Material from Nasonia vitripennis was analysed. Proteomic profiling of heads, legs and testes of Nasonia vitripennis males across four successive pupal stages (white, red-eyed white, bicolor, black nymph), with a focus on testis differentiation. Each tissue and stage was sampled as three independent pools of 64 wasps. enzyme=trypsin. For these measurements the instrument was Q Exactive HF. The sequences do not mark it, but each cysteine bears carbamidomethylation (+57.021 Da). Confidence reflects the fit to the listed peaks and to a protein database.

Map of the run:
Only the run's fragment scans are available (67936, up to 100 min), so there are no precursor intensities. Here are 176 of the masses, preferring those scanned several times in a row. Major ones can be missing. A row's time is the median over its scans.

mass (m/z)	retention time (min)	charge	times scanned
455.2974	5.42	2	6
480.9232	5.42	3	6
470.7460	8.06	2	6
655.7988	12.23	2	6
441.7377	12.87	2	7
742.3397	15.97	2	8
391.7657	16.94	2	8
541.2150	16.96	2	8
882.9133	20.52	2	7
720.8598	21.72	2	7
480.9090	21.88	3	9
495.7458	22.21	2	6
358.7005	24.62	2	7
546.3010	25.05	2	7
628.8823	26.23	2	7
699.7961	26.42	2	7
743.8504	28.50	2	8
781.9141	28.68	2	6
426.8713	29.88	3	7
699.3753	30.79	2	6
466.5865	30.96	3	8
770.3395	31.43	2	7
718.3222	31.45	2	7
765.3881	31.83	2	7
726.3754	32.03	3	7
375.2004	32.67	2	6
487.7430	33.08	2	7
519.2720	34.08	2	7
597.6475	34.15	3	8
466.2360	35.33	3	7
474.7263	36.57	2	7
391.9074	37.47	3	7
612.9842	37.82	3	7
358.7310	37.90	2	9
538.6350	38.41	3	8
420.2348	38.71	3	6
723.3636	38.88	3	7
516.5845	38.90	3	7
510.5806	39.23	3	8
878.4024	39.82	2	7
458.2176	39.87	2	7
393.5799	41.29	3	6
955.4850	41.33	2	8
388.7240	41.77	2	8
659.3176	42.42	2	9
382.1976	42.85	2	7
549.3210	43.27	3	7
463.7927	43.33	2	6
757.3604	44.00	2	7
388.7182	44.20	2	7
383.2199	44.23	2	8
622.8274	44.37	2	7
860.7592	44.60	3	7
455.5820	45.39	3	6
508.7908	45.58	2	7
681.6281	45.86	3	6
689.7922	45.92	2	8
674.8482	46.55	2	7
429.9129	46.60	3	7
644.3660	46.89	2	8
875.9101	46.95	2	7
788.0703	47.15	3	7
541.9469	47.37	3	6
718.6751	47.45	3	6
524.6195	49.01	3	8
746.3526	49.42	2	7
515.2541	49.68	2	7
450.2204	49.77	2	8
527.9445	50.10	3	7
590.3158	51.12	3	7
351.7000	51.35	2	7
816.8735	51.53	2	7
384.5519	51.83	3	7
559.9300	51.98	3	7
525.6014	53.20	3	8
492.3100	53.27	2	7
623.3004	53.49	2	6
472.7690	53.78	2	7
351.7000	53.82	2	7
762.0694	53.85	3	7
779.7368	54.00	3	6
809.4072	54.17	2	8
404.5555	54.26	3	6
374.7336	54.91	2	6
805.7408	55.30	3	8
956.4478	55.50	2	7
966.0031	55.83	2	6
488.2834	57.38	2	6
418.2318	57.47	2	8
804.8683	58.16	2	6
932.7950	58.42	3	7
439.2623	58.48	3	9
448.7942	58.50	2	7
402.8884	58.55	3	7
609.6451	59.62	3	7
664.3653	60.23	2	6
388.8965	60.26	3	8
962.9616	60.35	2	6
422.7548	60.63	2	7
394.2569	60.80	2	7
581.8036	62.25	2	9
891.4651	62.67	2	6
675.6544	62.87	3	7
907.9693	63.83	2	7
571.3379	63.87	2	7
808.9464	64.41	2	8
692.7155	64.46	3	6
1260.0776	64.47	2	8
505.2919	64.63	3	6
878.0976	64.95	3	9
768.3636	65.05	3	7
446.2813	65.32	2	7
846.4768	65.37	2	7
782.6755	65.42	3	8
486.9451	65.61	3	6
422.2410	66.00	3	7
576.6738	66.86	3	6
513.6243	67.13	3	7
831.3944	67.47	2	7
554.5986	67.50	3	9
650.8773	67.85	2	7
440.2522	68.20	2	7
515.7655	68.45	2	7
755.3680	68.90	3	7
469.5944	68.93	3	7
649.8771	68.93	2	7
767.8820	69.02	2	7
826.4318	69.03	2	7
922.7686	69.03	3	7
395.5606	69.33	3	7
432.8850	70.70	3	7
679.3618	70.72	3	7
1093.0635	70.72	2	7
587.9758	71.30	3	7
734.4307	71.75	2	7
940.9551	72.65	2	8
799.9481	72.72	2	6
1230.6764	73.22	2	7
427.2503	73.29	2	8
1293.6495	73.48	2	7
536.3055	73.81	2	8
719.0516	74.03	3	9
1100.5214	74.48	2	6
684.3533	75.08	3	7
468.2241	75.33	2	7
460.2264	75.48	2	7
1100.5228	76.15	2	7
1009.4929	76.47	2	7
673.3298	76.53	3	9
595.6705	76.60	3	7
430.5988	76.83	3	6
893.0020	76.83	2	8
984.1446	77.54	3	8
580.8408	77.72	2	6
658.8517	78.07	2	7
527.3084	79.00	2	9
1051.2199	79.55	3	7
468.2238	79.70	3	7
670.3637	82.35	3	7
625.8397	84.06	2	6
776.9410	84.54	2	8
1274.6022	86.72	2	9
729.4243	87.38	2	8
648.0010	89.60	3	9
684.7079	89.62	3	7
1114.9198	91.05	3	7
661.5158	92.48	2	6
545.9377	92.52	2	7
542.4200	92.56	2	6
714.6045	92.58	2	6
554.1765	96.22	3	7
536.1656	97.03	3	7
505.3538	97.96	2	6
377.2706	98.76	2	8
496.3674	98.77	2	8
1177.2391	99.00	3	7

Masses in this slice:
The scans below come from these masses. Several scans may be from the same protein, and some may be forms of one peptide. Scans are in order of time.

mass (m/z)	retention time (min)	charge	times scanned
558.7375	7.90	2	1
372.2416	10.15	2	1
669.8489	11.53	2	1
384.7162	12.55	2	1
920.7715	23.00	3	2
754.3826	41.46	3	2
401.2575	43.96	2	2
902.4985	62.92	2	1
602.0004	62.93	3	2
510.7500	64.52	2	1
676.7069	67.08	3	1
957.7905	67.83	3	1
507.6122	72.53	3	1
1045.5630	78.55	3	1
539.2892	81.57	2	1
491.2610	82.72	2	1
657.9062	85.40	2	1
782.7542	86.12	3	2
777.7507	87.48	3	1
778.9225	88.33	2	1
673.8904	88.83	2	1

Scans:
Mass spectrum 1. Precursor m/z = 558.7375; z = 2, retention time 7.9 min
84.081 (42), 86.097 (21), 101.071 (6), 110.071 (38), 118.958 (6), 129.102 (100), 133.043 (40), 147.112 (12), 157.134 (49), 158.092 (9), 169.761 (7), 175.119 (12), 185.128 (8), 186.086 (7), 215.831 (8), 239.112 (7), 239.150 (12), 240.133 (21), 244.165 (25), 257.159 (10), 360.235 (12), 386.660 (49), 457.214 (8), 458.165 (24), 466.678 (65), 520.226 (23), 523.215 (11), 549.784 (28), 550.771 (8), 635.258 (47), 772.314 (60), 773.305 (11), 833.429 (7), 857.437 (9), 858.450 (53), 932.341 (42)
Candidate: ALCHDCNAR
Estimated confidence: very strong
What each peak is: 86.10: imm(L/I); 110.07: imm(H); 133.04: imm(C(cam)); 157.13: a2; 158.09: y1-NH3; 175.12: y1; 185.13: b2; 186.09: int NA; 386.66: y6^2; 458.17: y7-NH3^2; 466.68: y7^2; 520.23: y4; 523.22: y8^2; 635.26: y5; 772.31: y6; 932.34: y7

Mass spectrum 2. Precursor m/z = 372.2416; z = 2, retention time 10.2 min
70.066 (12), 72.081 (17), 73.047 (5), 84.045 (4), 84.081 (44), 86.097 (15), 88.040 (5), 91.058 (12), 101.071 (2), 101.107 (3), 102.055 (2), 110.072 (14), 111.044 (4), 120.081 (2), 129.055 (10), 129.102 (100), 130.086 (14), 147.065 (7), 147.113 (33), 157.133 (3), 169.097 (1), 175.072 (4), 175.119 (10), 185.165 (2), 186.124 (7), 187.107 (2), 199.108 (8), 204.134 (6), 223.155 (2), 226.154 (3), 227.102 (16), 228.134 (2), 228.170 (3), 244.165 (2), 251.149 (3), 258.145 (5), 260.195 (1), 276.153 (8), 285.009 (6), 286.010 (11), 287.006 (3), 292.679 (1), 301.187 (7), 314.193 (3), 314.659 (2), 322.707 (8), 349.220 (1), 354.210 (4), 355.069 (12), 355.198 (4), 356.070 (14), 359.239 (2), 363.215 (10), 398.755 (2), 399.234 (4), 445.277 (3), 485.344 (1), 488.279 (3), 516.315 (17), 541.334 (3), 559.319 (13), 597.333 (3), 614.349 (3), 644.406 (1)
Candidate: VKAGALGK
Estimated confidence: strong
What each peak is: 72.08: imm(V); 84.08: imm(K-NH3); 86.10: imm(L/I); 101.11: imm(K); 129.10: y1-H2O; 130.09: y1-NH3; 147.11: y1; 186.12: y2-H2O; 187.11: y2-NH3; 204.13: y2; 228.17: b2; 314.19: y7-NH3^2; 322.71: y7^2; 445.28: y5; 516.32: y6; 644.41: y7

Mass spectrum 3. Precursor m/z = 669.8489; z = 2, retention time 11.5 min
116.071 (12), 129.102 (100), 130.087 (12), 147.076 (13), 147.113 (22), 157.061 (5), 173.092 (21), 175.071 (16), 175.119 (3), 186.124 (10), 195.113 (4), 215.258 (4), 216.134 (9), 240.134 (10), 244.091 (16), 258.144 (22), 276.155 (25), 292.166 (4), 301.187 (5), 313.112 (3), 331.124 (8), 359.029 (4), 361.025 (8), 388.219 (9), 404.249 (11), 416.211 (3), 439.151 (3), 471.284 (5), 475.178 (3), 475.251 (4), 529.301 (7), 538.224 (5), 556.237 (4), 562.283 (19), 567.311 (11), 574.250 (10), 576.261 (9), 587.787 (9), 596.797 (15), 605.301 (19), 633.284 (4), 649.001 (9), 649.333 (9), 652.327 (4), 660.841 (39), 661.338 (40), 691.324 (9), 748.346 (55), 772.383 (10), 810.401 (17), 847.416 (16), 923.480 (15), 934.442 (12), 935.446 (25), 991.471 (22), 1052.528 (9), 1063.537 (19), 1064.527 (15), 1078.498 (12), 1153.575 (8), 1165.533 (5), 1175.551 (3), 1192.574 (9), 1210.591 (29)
Candidate: KGTEINEYKEK
Estimated confidence: very strong
What each peak is: 129.10: y1-H2O; 130.09: y1-NH3; 147.11: y1; 186.12: b2; 244.09: int NE; 258.14: y2-H2O; 276.16: y2; 292.17: int YK; 388.22: a4; 404.25: y3; 416.21: b4; 529.30: b5; 567.31: y4; 587.79: b10-H2O^2; 596.80: b10^2; 660.84: parent-H2O^2; 661.34: parent-NH3^2; 772.38: b7; 810.40: y6; 923.48: y7; 935.45: b8; 1052.53: y8; 1063.54: b9; 1153.58: y9; 1175.55: b10-NH3; 1192.57: b10; 1210.59: y10

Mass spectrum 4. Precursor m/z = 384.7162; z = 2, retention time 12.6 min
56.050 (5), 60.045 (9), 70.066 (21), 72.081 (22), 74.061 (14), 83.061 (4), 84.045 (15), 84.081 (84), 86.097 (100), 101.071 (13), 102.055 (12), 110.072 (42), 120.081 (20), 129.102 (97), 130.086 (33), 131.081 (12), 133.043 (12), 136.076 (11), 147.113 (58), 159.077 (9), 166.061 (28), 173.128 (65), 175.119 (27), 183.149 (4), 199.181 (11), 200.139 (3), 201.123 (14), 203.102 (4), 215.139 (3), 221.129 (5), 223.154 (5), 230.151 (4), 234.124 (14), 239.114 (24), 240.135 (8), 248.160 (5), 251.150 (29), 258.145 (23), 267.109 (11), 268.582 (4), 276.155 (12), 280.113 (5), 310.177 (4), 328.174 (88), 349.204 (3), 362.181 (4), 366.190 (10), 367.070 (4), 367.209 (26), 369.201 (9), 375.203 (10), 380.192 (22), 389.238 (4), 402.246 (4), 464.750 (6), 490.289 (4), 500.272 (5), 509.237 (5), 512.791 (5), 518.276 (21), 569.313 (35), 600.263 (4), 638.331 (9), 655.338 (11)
Candidate: none found

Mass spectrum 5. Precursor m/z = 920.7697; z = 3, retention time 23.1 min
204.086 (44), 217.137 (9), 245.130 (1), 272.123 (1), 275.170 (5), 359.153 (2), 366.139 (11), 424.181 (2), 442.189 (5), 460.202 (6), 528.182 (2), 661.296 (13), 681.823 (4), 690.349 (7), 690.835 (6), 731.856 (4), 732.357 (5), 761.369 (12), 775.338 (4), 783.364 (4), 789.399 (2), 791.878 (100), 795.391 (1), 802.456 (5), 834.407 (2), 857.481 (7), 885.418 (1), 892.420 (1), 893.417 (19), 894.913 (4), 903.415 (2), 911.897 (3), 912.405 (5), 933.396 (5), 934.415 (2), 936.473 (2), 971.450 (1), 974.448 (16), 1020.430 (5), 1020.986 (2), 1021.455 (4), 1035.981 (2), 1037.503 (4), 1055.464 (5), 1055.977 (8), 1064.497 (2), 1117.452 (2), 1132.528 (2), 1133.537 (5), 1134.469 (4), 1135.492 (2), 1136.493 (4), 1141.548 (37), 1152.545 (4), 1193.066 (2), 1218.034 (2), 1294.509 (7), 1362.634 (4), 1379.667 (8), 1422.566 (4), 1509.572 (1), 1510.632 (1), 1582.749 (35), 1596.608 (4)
Candidate: not identified

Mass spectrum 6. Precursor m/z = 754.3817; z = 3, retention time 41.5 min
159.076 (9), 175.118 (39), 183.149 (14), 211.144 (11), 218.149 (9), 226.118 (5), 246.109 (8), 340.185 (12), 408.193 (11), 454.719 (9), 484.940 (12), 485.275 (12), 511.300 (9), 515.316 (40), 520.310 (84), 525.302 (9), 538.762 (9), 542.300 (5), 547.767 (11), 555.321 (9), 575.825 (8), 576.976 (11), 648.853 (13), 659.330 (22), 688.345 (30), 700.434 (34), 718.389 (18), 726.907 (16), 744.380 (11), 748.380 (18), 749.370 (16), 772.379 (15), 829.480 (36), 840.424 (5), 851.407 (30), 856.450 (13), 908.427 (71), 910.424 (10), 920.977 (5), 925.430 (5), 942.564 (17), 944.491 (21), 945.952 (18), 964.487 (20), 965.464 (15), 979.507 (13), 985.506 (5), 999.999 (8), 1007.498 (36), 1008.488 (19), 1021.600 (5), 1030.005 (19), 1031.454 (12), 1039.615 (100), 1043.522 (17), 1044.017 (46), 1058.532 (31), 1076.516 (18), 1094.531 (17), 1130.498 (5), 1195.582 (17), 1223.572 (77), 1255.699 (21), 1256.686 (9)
Candidate: not identified

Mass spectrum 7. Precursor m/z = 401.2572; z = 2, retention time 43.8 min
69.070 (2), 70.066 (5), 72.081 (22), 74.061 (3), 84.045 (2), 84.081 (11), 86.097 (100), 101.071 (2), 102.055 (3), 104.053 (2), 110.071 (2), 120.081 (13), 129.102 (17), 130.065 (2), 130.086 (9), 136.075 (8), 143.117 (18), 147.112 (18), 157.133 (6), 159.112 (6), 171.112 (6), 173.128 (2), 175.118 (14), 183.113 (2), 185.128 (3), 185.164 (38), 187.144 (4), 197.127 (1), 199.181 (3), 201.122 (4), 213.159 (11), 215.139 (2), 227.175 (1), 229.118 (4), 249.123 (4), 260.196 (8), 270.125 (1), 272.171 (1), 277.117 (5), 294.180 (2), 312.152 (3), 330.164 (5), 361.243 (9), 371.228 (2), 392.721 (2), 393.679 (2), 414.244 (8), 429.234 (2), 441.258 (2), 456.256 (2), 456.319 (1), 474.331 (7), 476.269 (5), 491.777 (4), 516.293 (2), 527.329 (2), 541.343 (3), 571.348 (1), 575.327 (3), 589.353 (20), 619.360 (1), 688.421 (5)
Candidate: IVIDTLK
Estimated confidence: strong
What each peak is: 72.08: imm(V); 74.06: imm(T); 84.08: imm(K-NH3); 86.10: imm(L/I); 129.10: y1-H2O; 130.09: y1-NH3; 147.11: y1; 185.16: a2; 187.14: int TL-CO; 197.13: int TL-H2O; 201.12: int ID-CO; 213.16: b2; 215.14: int TL; 229.12: int ID; 260.20: y2; 312.15: int IDT-H2O; 330.16: int IDT; 361.24: y3; 429.23: int VIDT; 476.27: y4; 571.35: y5-H2O; 589.35: y5; 688.42: y6

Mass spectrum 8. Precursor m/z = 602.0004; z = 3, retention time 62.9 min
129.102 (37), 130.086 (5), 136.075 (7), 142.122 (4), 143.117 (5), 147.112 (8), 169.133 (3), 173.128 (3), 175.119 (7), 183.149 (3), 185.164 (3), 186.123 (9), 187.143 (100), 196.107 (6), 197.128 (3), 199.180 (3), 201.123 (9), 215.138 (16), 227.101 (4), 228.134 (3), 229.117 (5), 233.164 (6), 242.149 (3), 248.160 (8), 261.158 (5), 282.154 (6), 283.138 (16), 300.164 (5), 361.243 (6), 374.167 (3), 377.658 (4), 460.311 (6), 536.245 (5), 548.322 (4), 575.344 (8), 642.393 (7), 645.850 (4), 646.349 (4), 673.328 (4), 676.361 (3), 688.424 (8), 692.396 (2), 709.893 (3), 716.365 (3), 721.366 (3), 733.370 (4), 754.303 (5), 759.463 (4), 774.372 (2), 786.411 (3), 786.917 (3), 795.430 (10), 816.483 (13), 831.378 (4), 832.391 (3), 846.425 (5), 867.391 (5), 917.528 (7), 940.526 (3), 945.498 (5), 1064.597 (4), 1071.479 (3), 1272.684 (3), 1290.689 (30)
Candidate: TINGKPEFTGAIDVLTK
Estimated confidence: very strong
What each peak is: 129.10: y1-H2O; 130.09: y1-NH3; 147.11: y1; 186.12: int GK; 187.14: a2; 197.13: b2-H2O; 201.12: int ID-CO; 215.14: b2; 227.10: int PE; 228.13: int IN; 229.12: int ID; 242.15: int GAI; 248.16: y2; 300.16: int NGK; 361.24: y3; 374.17: int PEF; 460.31: y4; 575.34: y5; 645.85: y12^2; 646.35: y12^2+i; 688.42: y6; 709.89: y13^2; 759.46: y7; 786.92: y15-NH3^2; 795.43: y15^2; 816.48: y8; 917.53: y9; 1064.60: y10; 1272.68: y12-H2O; 1290.69: y12

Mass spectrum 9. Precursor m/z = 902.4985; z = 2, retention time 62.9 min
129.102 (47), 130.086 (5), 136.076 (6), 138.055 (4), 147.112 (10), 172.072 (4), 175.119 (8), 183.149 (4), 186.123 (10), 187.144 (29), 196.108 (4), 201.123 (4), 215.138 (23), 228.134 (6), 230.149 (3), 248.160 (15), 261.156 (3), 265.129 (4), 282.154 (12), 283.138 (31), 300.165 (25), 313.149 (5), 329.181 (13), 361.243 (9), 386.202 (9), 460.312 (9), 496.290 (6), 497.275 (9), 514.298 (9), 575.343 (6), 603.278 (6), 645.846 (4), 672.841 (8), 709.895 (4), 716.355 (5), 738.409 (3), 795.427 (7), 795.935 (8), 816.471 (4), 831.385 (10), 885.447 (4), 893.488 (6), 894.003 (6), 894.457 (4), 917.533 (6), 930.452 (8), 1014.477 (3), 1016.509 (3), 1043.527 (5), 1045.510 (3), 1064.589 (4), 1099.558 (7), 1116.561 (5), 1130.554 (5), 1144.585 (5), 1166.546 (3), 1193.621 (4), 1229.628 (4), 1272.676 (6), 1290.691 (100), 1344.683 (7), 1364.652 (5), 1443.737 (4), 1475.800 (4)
The same neutral mass as scan 8, in a different charge state and at about the same time. Recurring here: scan 8's y5, y8, y9, y10, y12, y12^2, y13^2 and y15^2.
Candidate: TINGKPEFTGAIDVLTK
Estimated confidence: very strong
What each peak is: 129.10: y1-H2O; 130.09: y1-NH3; 147.11: y1; 172.07: int NG; 186.12: int GK; 187.14: a2; 215.14: b2; 228.13: int IN; 230.15: y2-H2O; 248.16: y2; 300.17: int NGK; 329.18: b3; 361.24: y3; 386.20: b4; 460.31: y4; 496.29: b5-H2O; 497.28: b5-NH3; 514.30: b5; 575.34: y5; 603.28: int PEFTGA; 645.85: y12^2; 672.84: b13^2; 709.90: y13^2; 738.41: y14^2; 795.43: y15^2; 795.94: y15^2+i; 816.47: y8; 893.49: parent-H2O^2; 917.53: y9; 1064.59: y10; 1116.56: b11; 1193.62: y11; 1229.63: b12; 1272.68: y12-H2O; 1290.69: y12; 1344.68: b13; 1443.74: b14; 1475.80: y14

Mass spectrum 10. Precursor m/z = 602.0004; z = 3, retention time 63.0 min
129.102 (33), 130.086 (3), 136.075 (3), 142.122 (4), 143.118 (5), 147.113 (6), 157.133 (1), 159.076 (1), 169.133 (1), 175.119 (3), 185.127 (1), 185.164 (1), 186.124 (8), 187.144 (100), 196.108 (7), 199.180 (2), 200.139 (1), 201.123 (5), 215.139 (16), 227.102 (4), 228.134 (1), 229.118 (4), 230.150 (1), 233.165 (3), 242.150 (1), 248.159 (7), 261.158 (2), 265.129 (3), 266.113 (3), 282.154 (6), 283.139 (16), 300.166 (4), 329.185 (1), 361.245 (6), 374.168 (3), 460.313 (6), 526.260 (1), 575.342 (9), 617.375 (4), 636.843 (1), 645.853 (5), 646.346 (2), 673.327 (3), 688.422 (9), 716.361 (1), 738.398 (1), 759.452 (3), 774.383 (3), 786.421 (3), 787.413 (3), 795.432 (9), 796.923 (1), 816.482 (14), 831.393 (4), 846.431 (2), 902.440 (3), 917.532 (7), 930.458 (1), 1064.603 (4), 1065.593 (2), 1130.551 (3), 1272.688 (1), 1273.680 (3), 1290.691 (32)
The same precursor as scan 8 and at about the same time. The peaks in common include that scan's y6, y7, y8, y9, y10, y12, y12^2 and y15^2.
Candidate: TINGKPEFTGAIDVLTK
Estimated confidence: very strong
What each peak is: 129.10: y1-H2O; 130.09: y1-NH3; 147.11: y1; 157.13: int AI-CO; 159.08: int TG; 185.13: int AI; 186.12: int GK; 187.14: a2; 200.14: int IN-CO; 201.12: int ID-CO; 215.14: b2; 227.10: int PE; 228.13: int IN; 229.12: int ID; 230.15: y2-H2O; 242.15: int GAI; 248.16: y2; 300.17: int NGK; 329.19: b3; 361.25: y3; 374.17: int PEF; 460.31: y4; 575.34: y5; 636.84: y12-H2O^2; 645.85: y12^2; 688.42: y6; 738.40: y14^2; 759.45: y7; 786.42: y15-H2O^2; 795.43: y15^2; 816.48: y8; 917.53: y9; 1064.60: y10; 1272.69: y12-H2O; 1273.68: y12-NH3; 1290.69: y12

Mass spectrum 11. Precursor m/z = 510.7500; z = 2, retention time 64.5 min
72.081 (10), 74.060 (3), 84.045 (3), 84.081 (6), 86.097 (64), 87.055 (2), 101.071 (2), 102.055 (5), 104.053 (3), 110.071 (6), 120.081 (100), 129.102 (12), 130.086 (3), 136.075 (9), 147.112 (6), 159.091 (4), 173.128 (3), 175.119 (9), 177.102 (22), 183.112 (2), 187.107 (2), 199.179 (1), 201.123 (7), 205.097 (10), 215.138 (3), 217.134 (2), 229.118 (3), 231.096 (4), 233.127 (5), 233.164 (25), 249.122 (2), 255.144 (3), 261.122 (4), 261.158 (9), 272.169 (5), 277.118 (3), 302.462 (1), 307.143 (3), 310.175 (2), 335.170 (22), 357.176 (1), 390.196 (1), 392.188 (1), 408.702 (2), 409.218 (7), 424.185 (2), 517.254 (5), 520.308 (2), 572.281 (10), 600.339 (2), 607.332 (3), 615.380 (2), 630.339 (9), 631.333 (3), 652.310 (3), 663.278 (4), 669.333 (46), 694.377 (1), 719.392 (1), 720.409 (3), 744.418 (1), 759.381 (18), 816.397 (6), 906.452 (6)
Candidate: GFFPYYAR
Estimated confidence: very strong
What each peak is: 120.08: imm(F); 136.08: imm(Y); 175.12: y1; 177.10: a2; 205.10: b2; 233.13: int PY-CO; 261.12: int PY; 335.17: y5^2; 392.19: y3-NH3; 408.70: y6^2; 409.22: y3; 424.19: int PYY; 572.28: y4; 652.31: y5-NH3; 669.33: y5; 816.40: y6
Likely interfering peptide: IFELNMPR, 2+, precursor 510.27. Ions: 261.16: b2; 272.17: y2; 517.25: y4; 630.34: y5; 759.38: y6; 906.45: y7

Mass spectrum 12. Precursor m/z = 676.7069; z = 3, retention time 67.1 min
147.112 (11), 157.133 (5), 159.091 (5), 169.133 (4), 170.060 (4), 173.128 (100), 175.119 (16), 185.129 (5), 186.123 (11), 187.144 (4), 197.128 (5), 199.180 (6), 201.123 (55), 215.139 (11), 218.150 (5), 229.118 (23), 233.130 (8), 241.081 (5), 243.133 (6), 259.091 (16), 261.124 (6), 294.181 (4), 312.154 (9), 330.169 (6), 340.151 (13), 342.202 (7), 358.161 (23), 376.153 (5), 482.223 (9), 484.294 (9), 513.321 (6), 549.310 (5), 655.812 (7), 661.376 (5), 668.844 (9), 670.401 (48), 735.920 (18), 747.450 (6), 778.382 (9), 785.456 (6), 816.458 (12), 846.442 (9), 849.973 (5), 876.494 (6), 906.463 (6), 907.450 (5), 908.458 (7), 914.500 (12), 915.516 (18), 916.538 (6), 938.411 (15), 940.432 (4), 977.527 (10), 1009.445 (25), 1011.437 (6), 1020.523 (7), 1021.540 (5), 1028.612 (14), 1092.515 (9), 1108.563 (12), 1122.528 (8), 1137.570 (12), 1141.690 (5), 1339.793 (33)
Candidate: TVEEVMPTLLVNKDQLAK
Estimated confidence: very strong
What each peak is: 147.11: y1; 157.13: int LA-CO; 173.13: a2; 185.13: int LA; 187.14: int TL-CO; 197.13: int TL-H2O; 201.12: b2; 215.14: int TL; 218.15: y2; 229.12: int VE; 241.08: int EE-H2O; 259.09: int EE; 312.15: b3-H2O; 330.17: b3; 340.15: int VEE-H2O; 358.16: int VEE; 670.40: y12^2; 735.92: y13^2; 785.46: y14^2; 816.46: y7; 849.97: y15^2; 914.50: y16^2; 915.52: y8; 1028.61: y9; 1141.69: y10; 1339.79: y12

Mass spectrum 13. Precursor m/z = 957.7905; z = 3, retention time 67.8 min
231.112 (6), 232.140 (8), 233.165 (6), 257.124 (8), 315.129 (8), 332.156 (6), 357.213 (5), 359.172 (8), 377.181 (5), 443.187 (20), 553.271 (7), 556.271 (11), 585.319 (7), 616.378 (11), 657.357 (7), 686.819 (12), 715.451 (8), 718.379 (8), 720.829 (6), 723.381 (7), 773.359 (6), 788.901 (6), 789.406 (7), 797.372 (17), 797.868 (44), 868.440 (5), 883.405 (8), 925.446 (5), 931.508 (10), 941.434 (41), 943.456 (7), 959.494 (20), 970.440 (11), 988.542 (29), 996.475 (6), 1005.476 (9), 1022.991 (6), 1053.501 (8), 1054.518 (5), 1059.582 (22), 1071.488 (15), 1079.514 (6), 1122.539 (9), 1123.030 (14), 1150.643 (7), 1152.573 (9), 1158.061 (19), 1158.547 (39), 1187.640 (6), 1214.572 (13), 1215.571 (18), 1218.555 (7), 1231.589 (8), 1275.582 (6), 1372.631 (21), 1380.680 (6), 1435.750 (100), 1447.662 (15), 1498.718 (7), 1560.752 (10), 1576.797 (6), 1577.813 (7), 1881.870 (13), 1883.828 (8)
Candidate: unidentified
Part of the spectrum fits: ADQQIASFKPPNSNPGFTSCGLSFSGR, 3+, precursor 957.46. Ions: 232.14: y2; 315.13: b3; 443.19: b4; 553.27: y5; 556.27: b5; 723.38: y7; 883.41: y8; 970.44: y9; 1071.49: y10; 1218.56: y11; 1275.58: y12; 1372.63: y13

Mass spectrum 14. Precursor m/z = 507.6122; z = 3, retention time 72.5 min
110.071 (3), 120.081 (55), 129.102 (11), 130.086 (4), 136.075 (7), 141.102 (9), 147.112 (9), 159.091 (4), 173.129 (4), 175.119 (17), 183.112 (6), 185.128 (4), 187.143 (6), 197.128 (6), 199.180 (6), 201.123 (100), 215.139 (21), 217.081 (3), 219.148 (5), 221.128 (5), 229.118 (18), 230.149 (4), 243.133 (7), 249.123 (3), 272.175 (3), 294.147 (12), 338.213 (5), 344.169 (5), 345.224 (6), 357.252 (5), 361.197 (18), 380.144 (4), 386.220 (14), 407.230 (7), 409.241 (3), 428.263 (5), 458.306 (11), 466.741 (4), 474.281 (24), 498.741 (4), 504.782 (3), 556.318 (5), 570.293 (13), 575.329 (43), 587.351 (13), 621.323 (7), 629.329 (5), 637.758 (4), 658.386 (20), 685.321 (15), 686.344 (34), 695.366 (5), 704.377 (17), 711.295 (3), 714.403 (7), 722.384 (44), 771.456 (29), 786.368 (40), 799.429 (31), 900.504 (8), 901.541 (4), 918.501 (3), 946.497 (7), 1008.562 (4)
Candidate: ITREEGLFTLWR
Estimated confidence: very strong
What each peak is: 120.08: imm(F); 159.09: imm(W); 175.12: y1; 187.14: a2; 197.13: b2-H2O; 215.14: b2; 221.13: int FT-CO; 249.12: int FT; 344.17: y2-NH3; 361.20: y2; 409.24: y6-H2O^2; 474.28: y3; 575.33: y4; 629.33: b5; 686.34: b6; 695.37: y11-H2O^2; 704.38: y11^2; 799.43: b7; 918.50: a8; 946.50: b8
Likely interfering peptide: EILAELGIR, 2+, precursor 507.30. Ions: 243.13: b2; 345.22: y3; 458.31: y4; 587.35: y5; 658.39: y6

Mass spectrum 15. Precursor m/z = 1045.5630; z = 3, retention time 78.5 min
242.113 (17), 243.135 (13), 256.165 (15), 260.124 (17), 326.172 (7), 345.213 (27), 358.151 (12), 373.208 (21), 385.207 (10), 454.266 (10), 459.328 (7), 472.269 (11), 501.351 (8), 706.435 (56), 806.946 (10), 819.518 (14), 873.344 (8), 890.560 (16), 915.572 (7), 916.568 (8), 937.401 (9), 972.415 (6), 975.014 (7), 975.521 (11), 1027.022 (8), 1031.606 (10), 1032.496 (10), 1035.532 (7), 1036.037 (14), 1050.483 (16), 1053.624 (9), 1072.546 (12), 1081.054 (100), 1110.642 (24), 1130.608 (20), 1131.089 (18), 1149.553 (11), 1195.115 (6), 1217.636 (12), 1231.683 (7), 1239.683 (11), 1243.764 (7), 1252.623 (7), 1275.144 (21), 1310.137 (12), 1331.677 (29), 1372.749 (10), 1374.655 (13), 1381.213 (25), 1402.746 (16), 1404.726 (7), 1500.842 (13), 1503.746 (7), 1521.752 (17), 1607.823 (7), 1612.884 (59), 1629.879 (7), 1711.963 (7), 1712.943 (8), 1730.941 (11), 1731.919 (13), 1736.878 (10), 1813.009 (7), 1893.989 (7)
Candidate: unassigned

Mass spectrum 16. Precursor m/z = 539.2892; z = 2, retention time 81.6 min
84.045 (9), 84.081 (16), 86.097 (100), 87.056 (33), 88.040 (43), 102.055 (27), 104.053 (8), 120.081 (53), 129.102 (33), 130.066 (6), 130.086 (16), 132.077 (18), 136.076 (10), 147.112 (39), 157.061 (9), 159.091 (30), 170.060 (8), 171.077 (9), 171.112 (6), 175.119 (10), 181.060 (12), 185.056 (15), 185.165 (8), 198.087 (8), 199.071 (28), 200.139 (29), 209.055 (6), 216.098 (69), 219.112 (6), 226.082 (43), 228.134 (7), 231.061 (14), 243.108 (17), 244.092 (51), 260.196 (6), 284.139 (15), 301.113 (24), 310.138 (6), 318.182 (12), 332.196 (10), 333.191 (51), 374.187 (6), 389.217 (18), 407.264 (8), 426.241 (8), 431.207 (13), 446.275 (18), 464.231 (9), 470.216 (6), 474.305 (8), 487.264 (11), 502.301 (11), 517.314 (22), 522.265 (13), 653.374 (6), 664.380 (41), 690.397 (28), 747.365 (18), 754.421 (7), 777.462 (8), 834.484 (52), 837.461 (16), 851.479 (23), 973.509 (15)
Candidate: NEGLFALWK
Estimated confidence: very strong
What each peak is: 84.05: imm(E-H2O); 84.08: imm(K-NH3); 86.10: imm(L/I); 87.06: a1; 102.06: imm(E); 120.08: imm(F); 129.10: y1-H2O; 130.09: y1-NH3; 147.11: y1; 159.09: imm(W); 171.11: int GL; 216.10: a2; 219.11: int FA; 226.08: b2-H2O; 244.09: b2; 301.11: b3; 318.18: int GLF; 332.20: int LFA; 333.19: y2; 389.22: int GLFA; 446.28: y3; 517.31: y4; 664.38: y5; 777.46: y6; 834.48: y7

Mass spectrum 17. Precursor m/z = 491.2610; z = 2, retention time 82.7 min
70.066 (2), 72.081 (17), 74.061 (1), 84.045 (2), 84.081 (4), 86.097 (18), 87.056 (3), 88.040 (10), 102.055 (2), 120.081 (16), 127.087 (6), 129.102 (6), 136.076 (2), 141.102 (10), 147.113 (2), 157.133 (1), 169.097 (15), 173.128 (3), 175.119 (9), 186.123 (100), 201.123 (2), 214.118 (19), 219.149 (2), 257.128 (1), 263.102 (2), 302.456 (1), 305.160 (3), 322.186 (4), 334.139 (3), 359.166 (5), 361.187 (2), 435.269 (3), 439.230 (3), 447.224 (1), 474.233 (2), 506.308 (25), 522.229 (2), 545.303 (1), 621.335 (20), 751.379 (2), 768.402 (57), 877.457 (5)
Candidate: NVFDALFR
Estimated confidence: very strong
What each peak is: 72.08: imm(V); 86.10: imm(L/I); 87.06: a1; 88.04: imm(D); 120.08: imm(F); 175.12: y1; 186.12: a2; 214.12: b2; 263.10: int FD; 305.16: y2-NH3; 322.19: y2; 334.14: int FDA; 361.19: b3; 435.27: y3; 447.22: int FDAL; 506.31: y4; 621.34: y5; 751.38: y6-NH3; 768.40: y6

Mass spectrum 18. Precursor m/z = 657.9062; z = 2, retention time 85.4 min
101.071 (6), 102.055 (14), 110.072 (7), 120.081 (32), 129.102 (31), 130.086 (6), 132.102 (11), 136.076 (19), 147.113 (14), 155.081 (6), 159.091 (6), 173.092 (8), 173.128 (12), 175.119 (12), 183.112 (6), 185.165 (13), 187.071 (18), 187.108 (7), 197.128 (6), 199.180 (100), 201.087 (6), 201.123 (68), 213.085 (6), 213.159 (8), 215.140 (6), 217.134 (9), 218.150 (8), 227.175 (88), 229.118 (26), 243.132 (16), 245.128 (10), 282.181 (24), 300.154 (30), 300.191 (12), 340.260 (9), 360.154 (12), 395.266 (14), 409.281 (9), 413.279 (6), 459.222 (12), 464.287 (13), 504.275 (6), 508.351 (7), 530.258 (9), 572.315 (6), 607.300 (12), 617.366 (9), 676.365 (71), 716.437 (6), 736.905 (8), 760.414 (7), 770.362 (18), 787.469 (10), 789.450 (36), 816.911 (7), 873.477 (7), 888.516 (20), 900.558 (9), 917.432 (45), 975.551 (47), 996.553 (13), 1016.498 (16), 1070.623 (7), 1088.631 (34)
Candidate: LLLSVLPDFVAK
Estimated confidence: very strong
What each peak is: 120.08: imm(F); 129.10: y1-H2O; 130.09: y1-NH3; 147.11: y1; 185.17: int VL-CO; 187.11: int SV; 199.18: a2; 201.12: y2-NH3; 213.09: int PD; 213.16: int VL; 218.15: y2; 227.18: b2; 300.19: y3-NH3; 340.26: b3; 360.15: int PDF; 409.28: b4-H2O; 459.22: int PDFV; 464.29: y4; 508.35: b5-H2O; 530.26: int PDFVA; 676.37: y6; 789.45: y7; 888.52: y8; 975.55: y9; 1070.62: y10-H2O; 1088.63: y10

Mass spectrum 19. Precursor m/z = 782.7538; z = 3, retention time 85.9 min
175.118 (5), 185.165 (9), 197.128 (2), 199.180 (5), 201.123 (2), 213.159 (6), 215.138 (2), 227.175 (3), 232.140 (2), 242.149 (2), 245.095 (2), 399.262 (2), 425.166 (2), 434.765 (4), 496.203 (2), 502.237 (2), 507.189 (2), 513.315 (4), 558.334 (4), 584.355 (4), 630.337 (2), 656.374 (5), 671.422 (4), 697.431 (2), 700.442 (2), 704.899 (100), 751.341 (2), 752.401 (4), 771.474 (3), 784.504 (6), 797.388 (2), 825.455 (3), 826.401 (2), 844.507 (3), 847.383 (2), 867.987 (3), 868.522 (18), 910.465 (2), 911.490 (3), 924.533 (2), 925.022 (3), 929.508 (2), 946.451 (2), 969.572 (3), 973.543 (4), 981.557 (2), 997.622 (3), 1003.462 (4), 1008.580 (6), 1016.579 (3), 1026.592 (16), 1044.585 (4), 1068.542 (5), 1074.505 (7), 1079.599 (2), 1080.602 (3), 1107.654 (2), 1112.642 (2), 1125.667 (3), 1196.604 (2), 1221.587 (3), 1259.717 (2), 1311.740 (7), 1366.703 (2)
Candidate: AGLGM[+15.9949]LAGCVGAFVGTPAEVALIR
Estimated confidence: strong
What each peak is: 175.12: y1; 242.15: b3; 434.77: y8^2; 630.34: b7; 700.44: y6; 771.47: y7; 847.38: b9; 868.52: y8; 946.45: b10; 969.57: y9; 1003.46: b11; 1008.58: y10-H2O; 1026.59: y10; 1074.51: b12; 1107.65: y11-H2O; 1125.67: y11; 1221.59: b13

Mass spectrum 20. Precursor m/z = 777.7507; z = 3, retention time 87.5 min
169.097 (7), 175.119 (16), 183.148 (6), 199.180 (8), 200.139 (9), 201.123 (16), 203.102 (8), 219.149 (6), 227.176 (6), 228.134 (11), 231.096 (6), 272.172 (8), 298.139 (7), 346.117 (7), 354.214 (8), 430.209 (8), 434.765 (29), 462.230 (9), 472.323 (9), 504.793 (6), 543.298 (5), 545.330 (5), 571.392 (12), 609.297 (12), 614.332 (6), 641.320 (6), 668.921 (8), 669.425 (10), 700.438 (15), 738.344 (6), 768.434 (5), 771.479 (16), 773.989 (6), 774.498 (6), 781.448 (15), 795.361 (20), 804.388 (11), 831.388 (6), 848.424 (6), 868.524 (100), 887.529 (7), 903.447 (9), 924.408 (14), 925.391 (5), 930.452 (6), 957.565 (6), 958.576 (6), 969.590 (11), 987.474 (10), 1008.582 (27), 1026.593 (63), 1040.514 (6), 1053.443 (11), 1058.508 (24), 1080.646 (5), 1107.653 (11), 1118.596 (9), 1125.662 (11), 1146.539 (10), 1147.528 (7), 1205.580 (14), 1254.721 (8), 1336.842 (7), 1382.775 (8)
Candidate: AGLGMLAGCVGAFVGTPAEVALIR with an M+1 precursor
Estimated confidence: very strong
What each peak is: 169.10: int PA; 175.12: y1; 199.18: int LI-CO; 227.18: int LI; 228.13: int GLG; 298.14: int PAE; 430.21: b5; 434.77: y8^2; 472.32: y4; 504.79: y10-H2O^2; 543.30: b6; 571.39: y5; 614.33: b7; 700.44: y6; 831.39: b9; 868.52: y8; 930.45: b10; 987.47: b11; 1008.58: y10-H2O; 1026.59: y10; 1058.51: b12; 1107.65: y11-H2O; 1125.66: y11; 1205.58: b13; 1254.72: y12-H2O; 1382.78: y14-H2O

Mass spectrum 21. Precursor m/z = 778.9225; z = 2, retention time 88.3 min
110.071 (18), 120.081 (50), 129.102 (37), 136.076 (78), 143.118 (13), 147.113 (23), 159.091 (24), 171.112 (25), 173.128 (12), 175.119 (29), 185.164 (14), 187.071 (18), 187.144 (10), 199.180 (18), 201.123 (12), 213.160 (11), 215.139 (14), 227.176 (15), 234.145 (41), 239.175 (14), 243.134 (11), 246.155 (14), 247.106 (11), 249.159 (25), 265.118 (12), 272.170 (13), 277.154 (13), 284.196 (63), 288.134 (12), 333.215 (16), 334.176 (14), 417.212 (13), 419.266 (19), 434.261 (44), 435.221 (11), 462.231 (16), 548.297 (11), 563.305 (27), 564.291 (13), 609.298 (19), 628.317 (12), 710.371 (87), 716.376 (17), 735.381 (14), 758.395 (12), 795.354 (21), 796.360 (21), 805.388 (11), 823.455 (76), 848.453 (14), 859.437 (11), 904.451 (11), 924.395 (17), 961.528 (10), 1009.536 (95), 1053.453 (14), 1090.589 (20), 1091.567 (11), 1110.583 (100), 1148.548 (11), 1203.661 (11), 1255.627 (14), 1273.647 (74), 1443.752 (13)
Candidate: LGIYTWLFETVSK
Estimated confidence: very strong
What each peak is: 120.08: imm(F); 129.10: y1-H2O; 136.08: imm(Y); 143.12: a2; 147.11: y1; 159.09: imm(W); 171.11: b2; 173.13: int TV-CO; 201.12: int TV; 234.15: y2; 247.11: int YT-H2O; 249.16: int IY-CO; 265.12: int YT; 277.15: int IY; 284.20: b3; 288.13: int TW; 333.22: y3; 334.18: int GIY; 434.26: y4; 435.22: int GIYT; 563.31: y5; 628.32: y10-H2O^2; 710.37: y6; 716.38: b6-H2O; 823.46: y7; 1009.54: y8; 1110.58: y9; 1255.63: y10-H2O; 1273.65: y10; 1443.75: y12

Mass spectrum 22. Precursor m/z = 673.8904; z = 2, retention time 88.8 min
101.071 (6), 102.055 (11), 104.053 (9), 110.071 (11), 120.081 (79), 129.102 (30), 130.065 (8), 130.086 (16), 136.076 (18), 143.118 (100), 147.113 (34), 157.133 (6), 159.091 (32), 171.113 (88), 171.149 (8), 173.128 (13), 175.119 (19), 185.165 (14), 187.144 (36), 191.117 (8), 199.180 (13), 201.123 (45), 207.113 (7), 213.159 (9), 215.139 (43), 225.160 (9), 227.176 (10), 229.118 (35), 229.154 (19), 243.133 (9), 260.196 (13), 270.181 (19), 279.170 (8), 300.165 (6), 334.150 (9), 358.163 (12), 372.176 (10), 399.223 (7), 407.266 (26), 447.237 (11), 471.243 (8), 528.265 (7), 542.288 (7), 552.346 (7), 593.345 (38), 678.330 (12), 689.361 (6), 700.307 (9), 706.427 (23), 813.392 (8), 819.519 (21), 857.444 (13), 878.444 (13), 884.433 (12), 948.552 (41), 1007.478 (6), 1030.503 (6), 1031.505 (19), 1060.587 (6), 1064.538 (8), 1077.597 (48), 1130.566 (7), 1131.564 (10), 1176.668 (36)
Candidate: AVVEELLWFIK
Estimated confidence: very strong
What each peak is: 102.06: imm(E); 120.08: imm(F); 129.10: y1-H2O; 130.09: y1-NH3; 143.12: a2; 147.11: y1; 159.09: imm(W); 171.11: b2; 199.18: int LL-CO; 201.12: int VE-CO; 215.14: int EL-CO; 227.18: int LL; 229.12: int VE; 243.13: int EL; 260.20: y2; 270.18: b3; 358.16: int VEE; 372.18: int EEL; 399.22: b4; 407.27: y3; 447.24: int LWF; 471.24: int VEEL; 528.27: b5; 593.35: y4; 706.43: y5; 819.52: y6; 948.55: y7; 1077.60: y8; 1176.67: y9

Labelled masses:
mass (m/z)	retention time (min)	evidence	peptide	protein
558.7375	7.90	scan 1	ALCHDCNAR	LIM zinc-binding domain-containing protein (A0A7M7H230)
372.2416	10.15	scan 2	VKAGALGK	LIM zinc-binding domain-containing protein (A0A7M7H230)
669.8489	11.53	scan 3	KGTEINEYKEK	Prefoldin subunit 2 (A0A7M7GB15)
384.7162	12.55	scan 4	unknown	-
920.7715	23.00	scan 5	unknown	-
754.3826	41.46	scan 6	unknown	-
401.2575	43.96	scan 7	IVIDTLK	Prefoldin subunit 2 (A0A7M7GB15)
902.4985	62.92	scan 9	TINGKPEFTGAIDVLTK	Mitochondrial 2-oxoglutarate/malate carrier protein (A0A7M7G793)
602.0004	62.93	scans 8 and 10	TINGKPEFTGAIDVLTK	Mitochondrial 2-oxoglutarate/malate carrier protein (A0A7M7G793)
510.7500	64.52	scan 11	GFFPYYAR	Mitochondrial 2-oxoglutarate/malate carrier protein (A0A7M7G793)
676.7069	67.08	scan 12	TVEEVMPTLLVNKDQLAK	Prefoldin subunit 2 (A0A7M7GB15)
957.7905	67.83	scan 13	unknown	-
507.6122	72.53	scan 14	ITREEGLFTLWR	Mitochondrial 2-oxoglutarate/malate carrier protein (A0A7M7G793)
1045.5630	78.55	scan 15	unknown	-
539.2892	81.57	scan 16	NEGLFALWK	Mitochondrial 2-oxoglutarate/malate carrier protein (A0A7M7G793)
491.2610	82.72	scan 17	NVFDALFR	Mitochondrial 2-oxoglutarate/malate carrier protein (A0A7M7G793)
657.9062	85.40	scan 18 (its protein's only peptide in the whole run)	LLLSVLPDFVAK	adenylate cyclase (A0A7M7QYR5) (rests on one peptide)
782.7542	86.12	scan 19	AGLGM[+15.9949]LAGCVGAFVGTPAEVALIR	Mitochondrial 2-oxoglutarate/malate carrier protein (A0A7M7G793)
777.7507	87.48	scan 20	AGLGMLAGCVGAFVGTPAEVALIR with an M+1 precursor	Mitochondrial 2-oxoglutarate/malate carrier protein (A0A7M7G793)
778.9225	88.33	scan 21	LGIYTWLFETVSK	Mitochondrial 2-oxoglutarate/malate carrier protein (A0A7M7G793)
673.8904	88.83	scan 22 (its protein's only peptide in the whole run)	AVVEELLWFIK	Thymidylate synthase (A0A7M7G7K6) (rests on one peptide)

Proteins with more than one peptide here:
- Scans 1 and 2: 2 peptides of LIM zinc-binding domain-containing protein (100123629, A0A7M7H230). These scans cover residues 215-231 of its 437 residues.
- Scans 3, 7 and 12: 3 peptides of Prefoldin subunit 2 (100113907, A0A7M7GB15). These scans cover residues 52-58, 78-95 and 107-117 of its 149 residues.
- Scans 8, 9, 10, 11, 14, 16, 17, 19, 20 and 21: 7 peptides of Mitochondrial 2-oxoglutarate/malate carrier protein (100121662, A0A7M7G793). These scans cover residues 80-92, 102-125, 142-161, 231-247 and 251-267 of its 290 residues.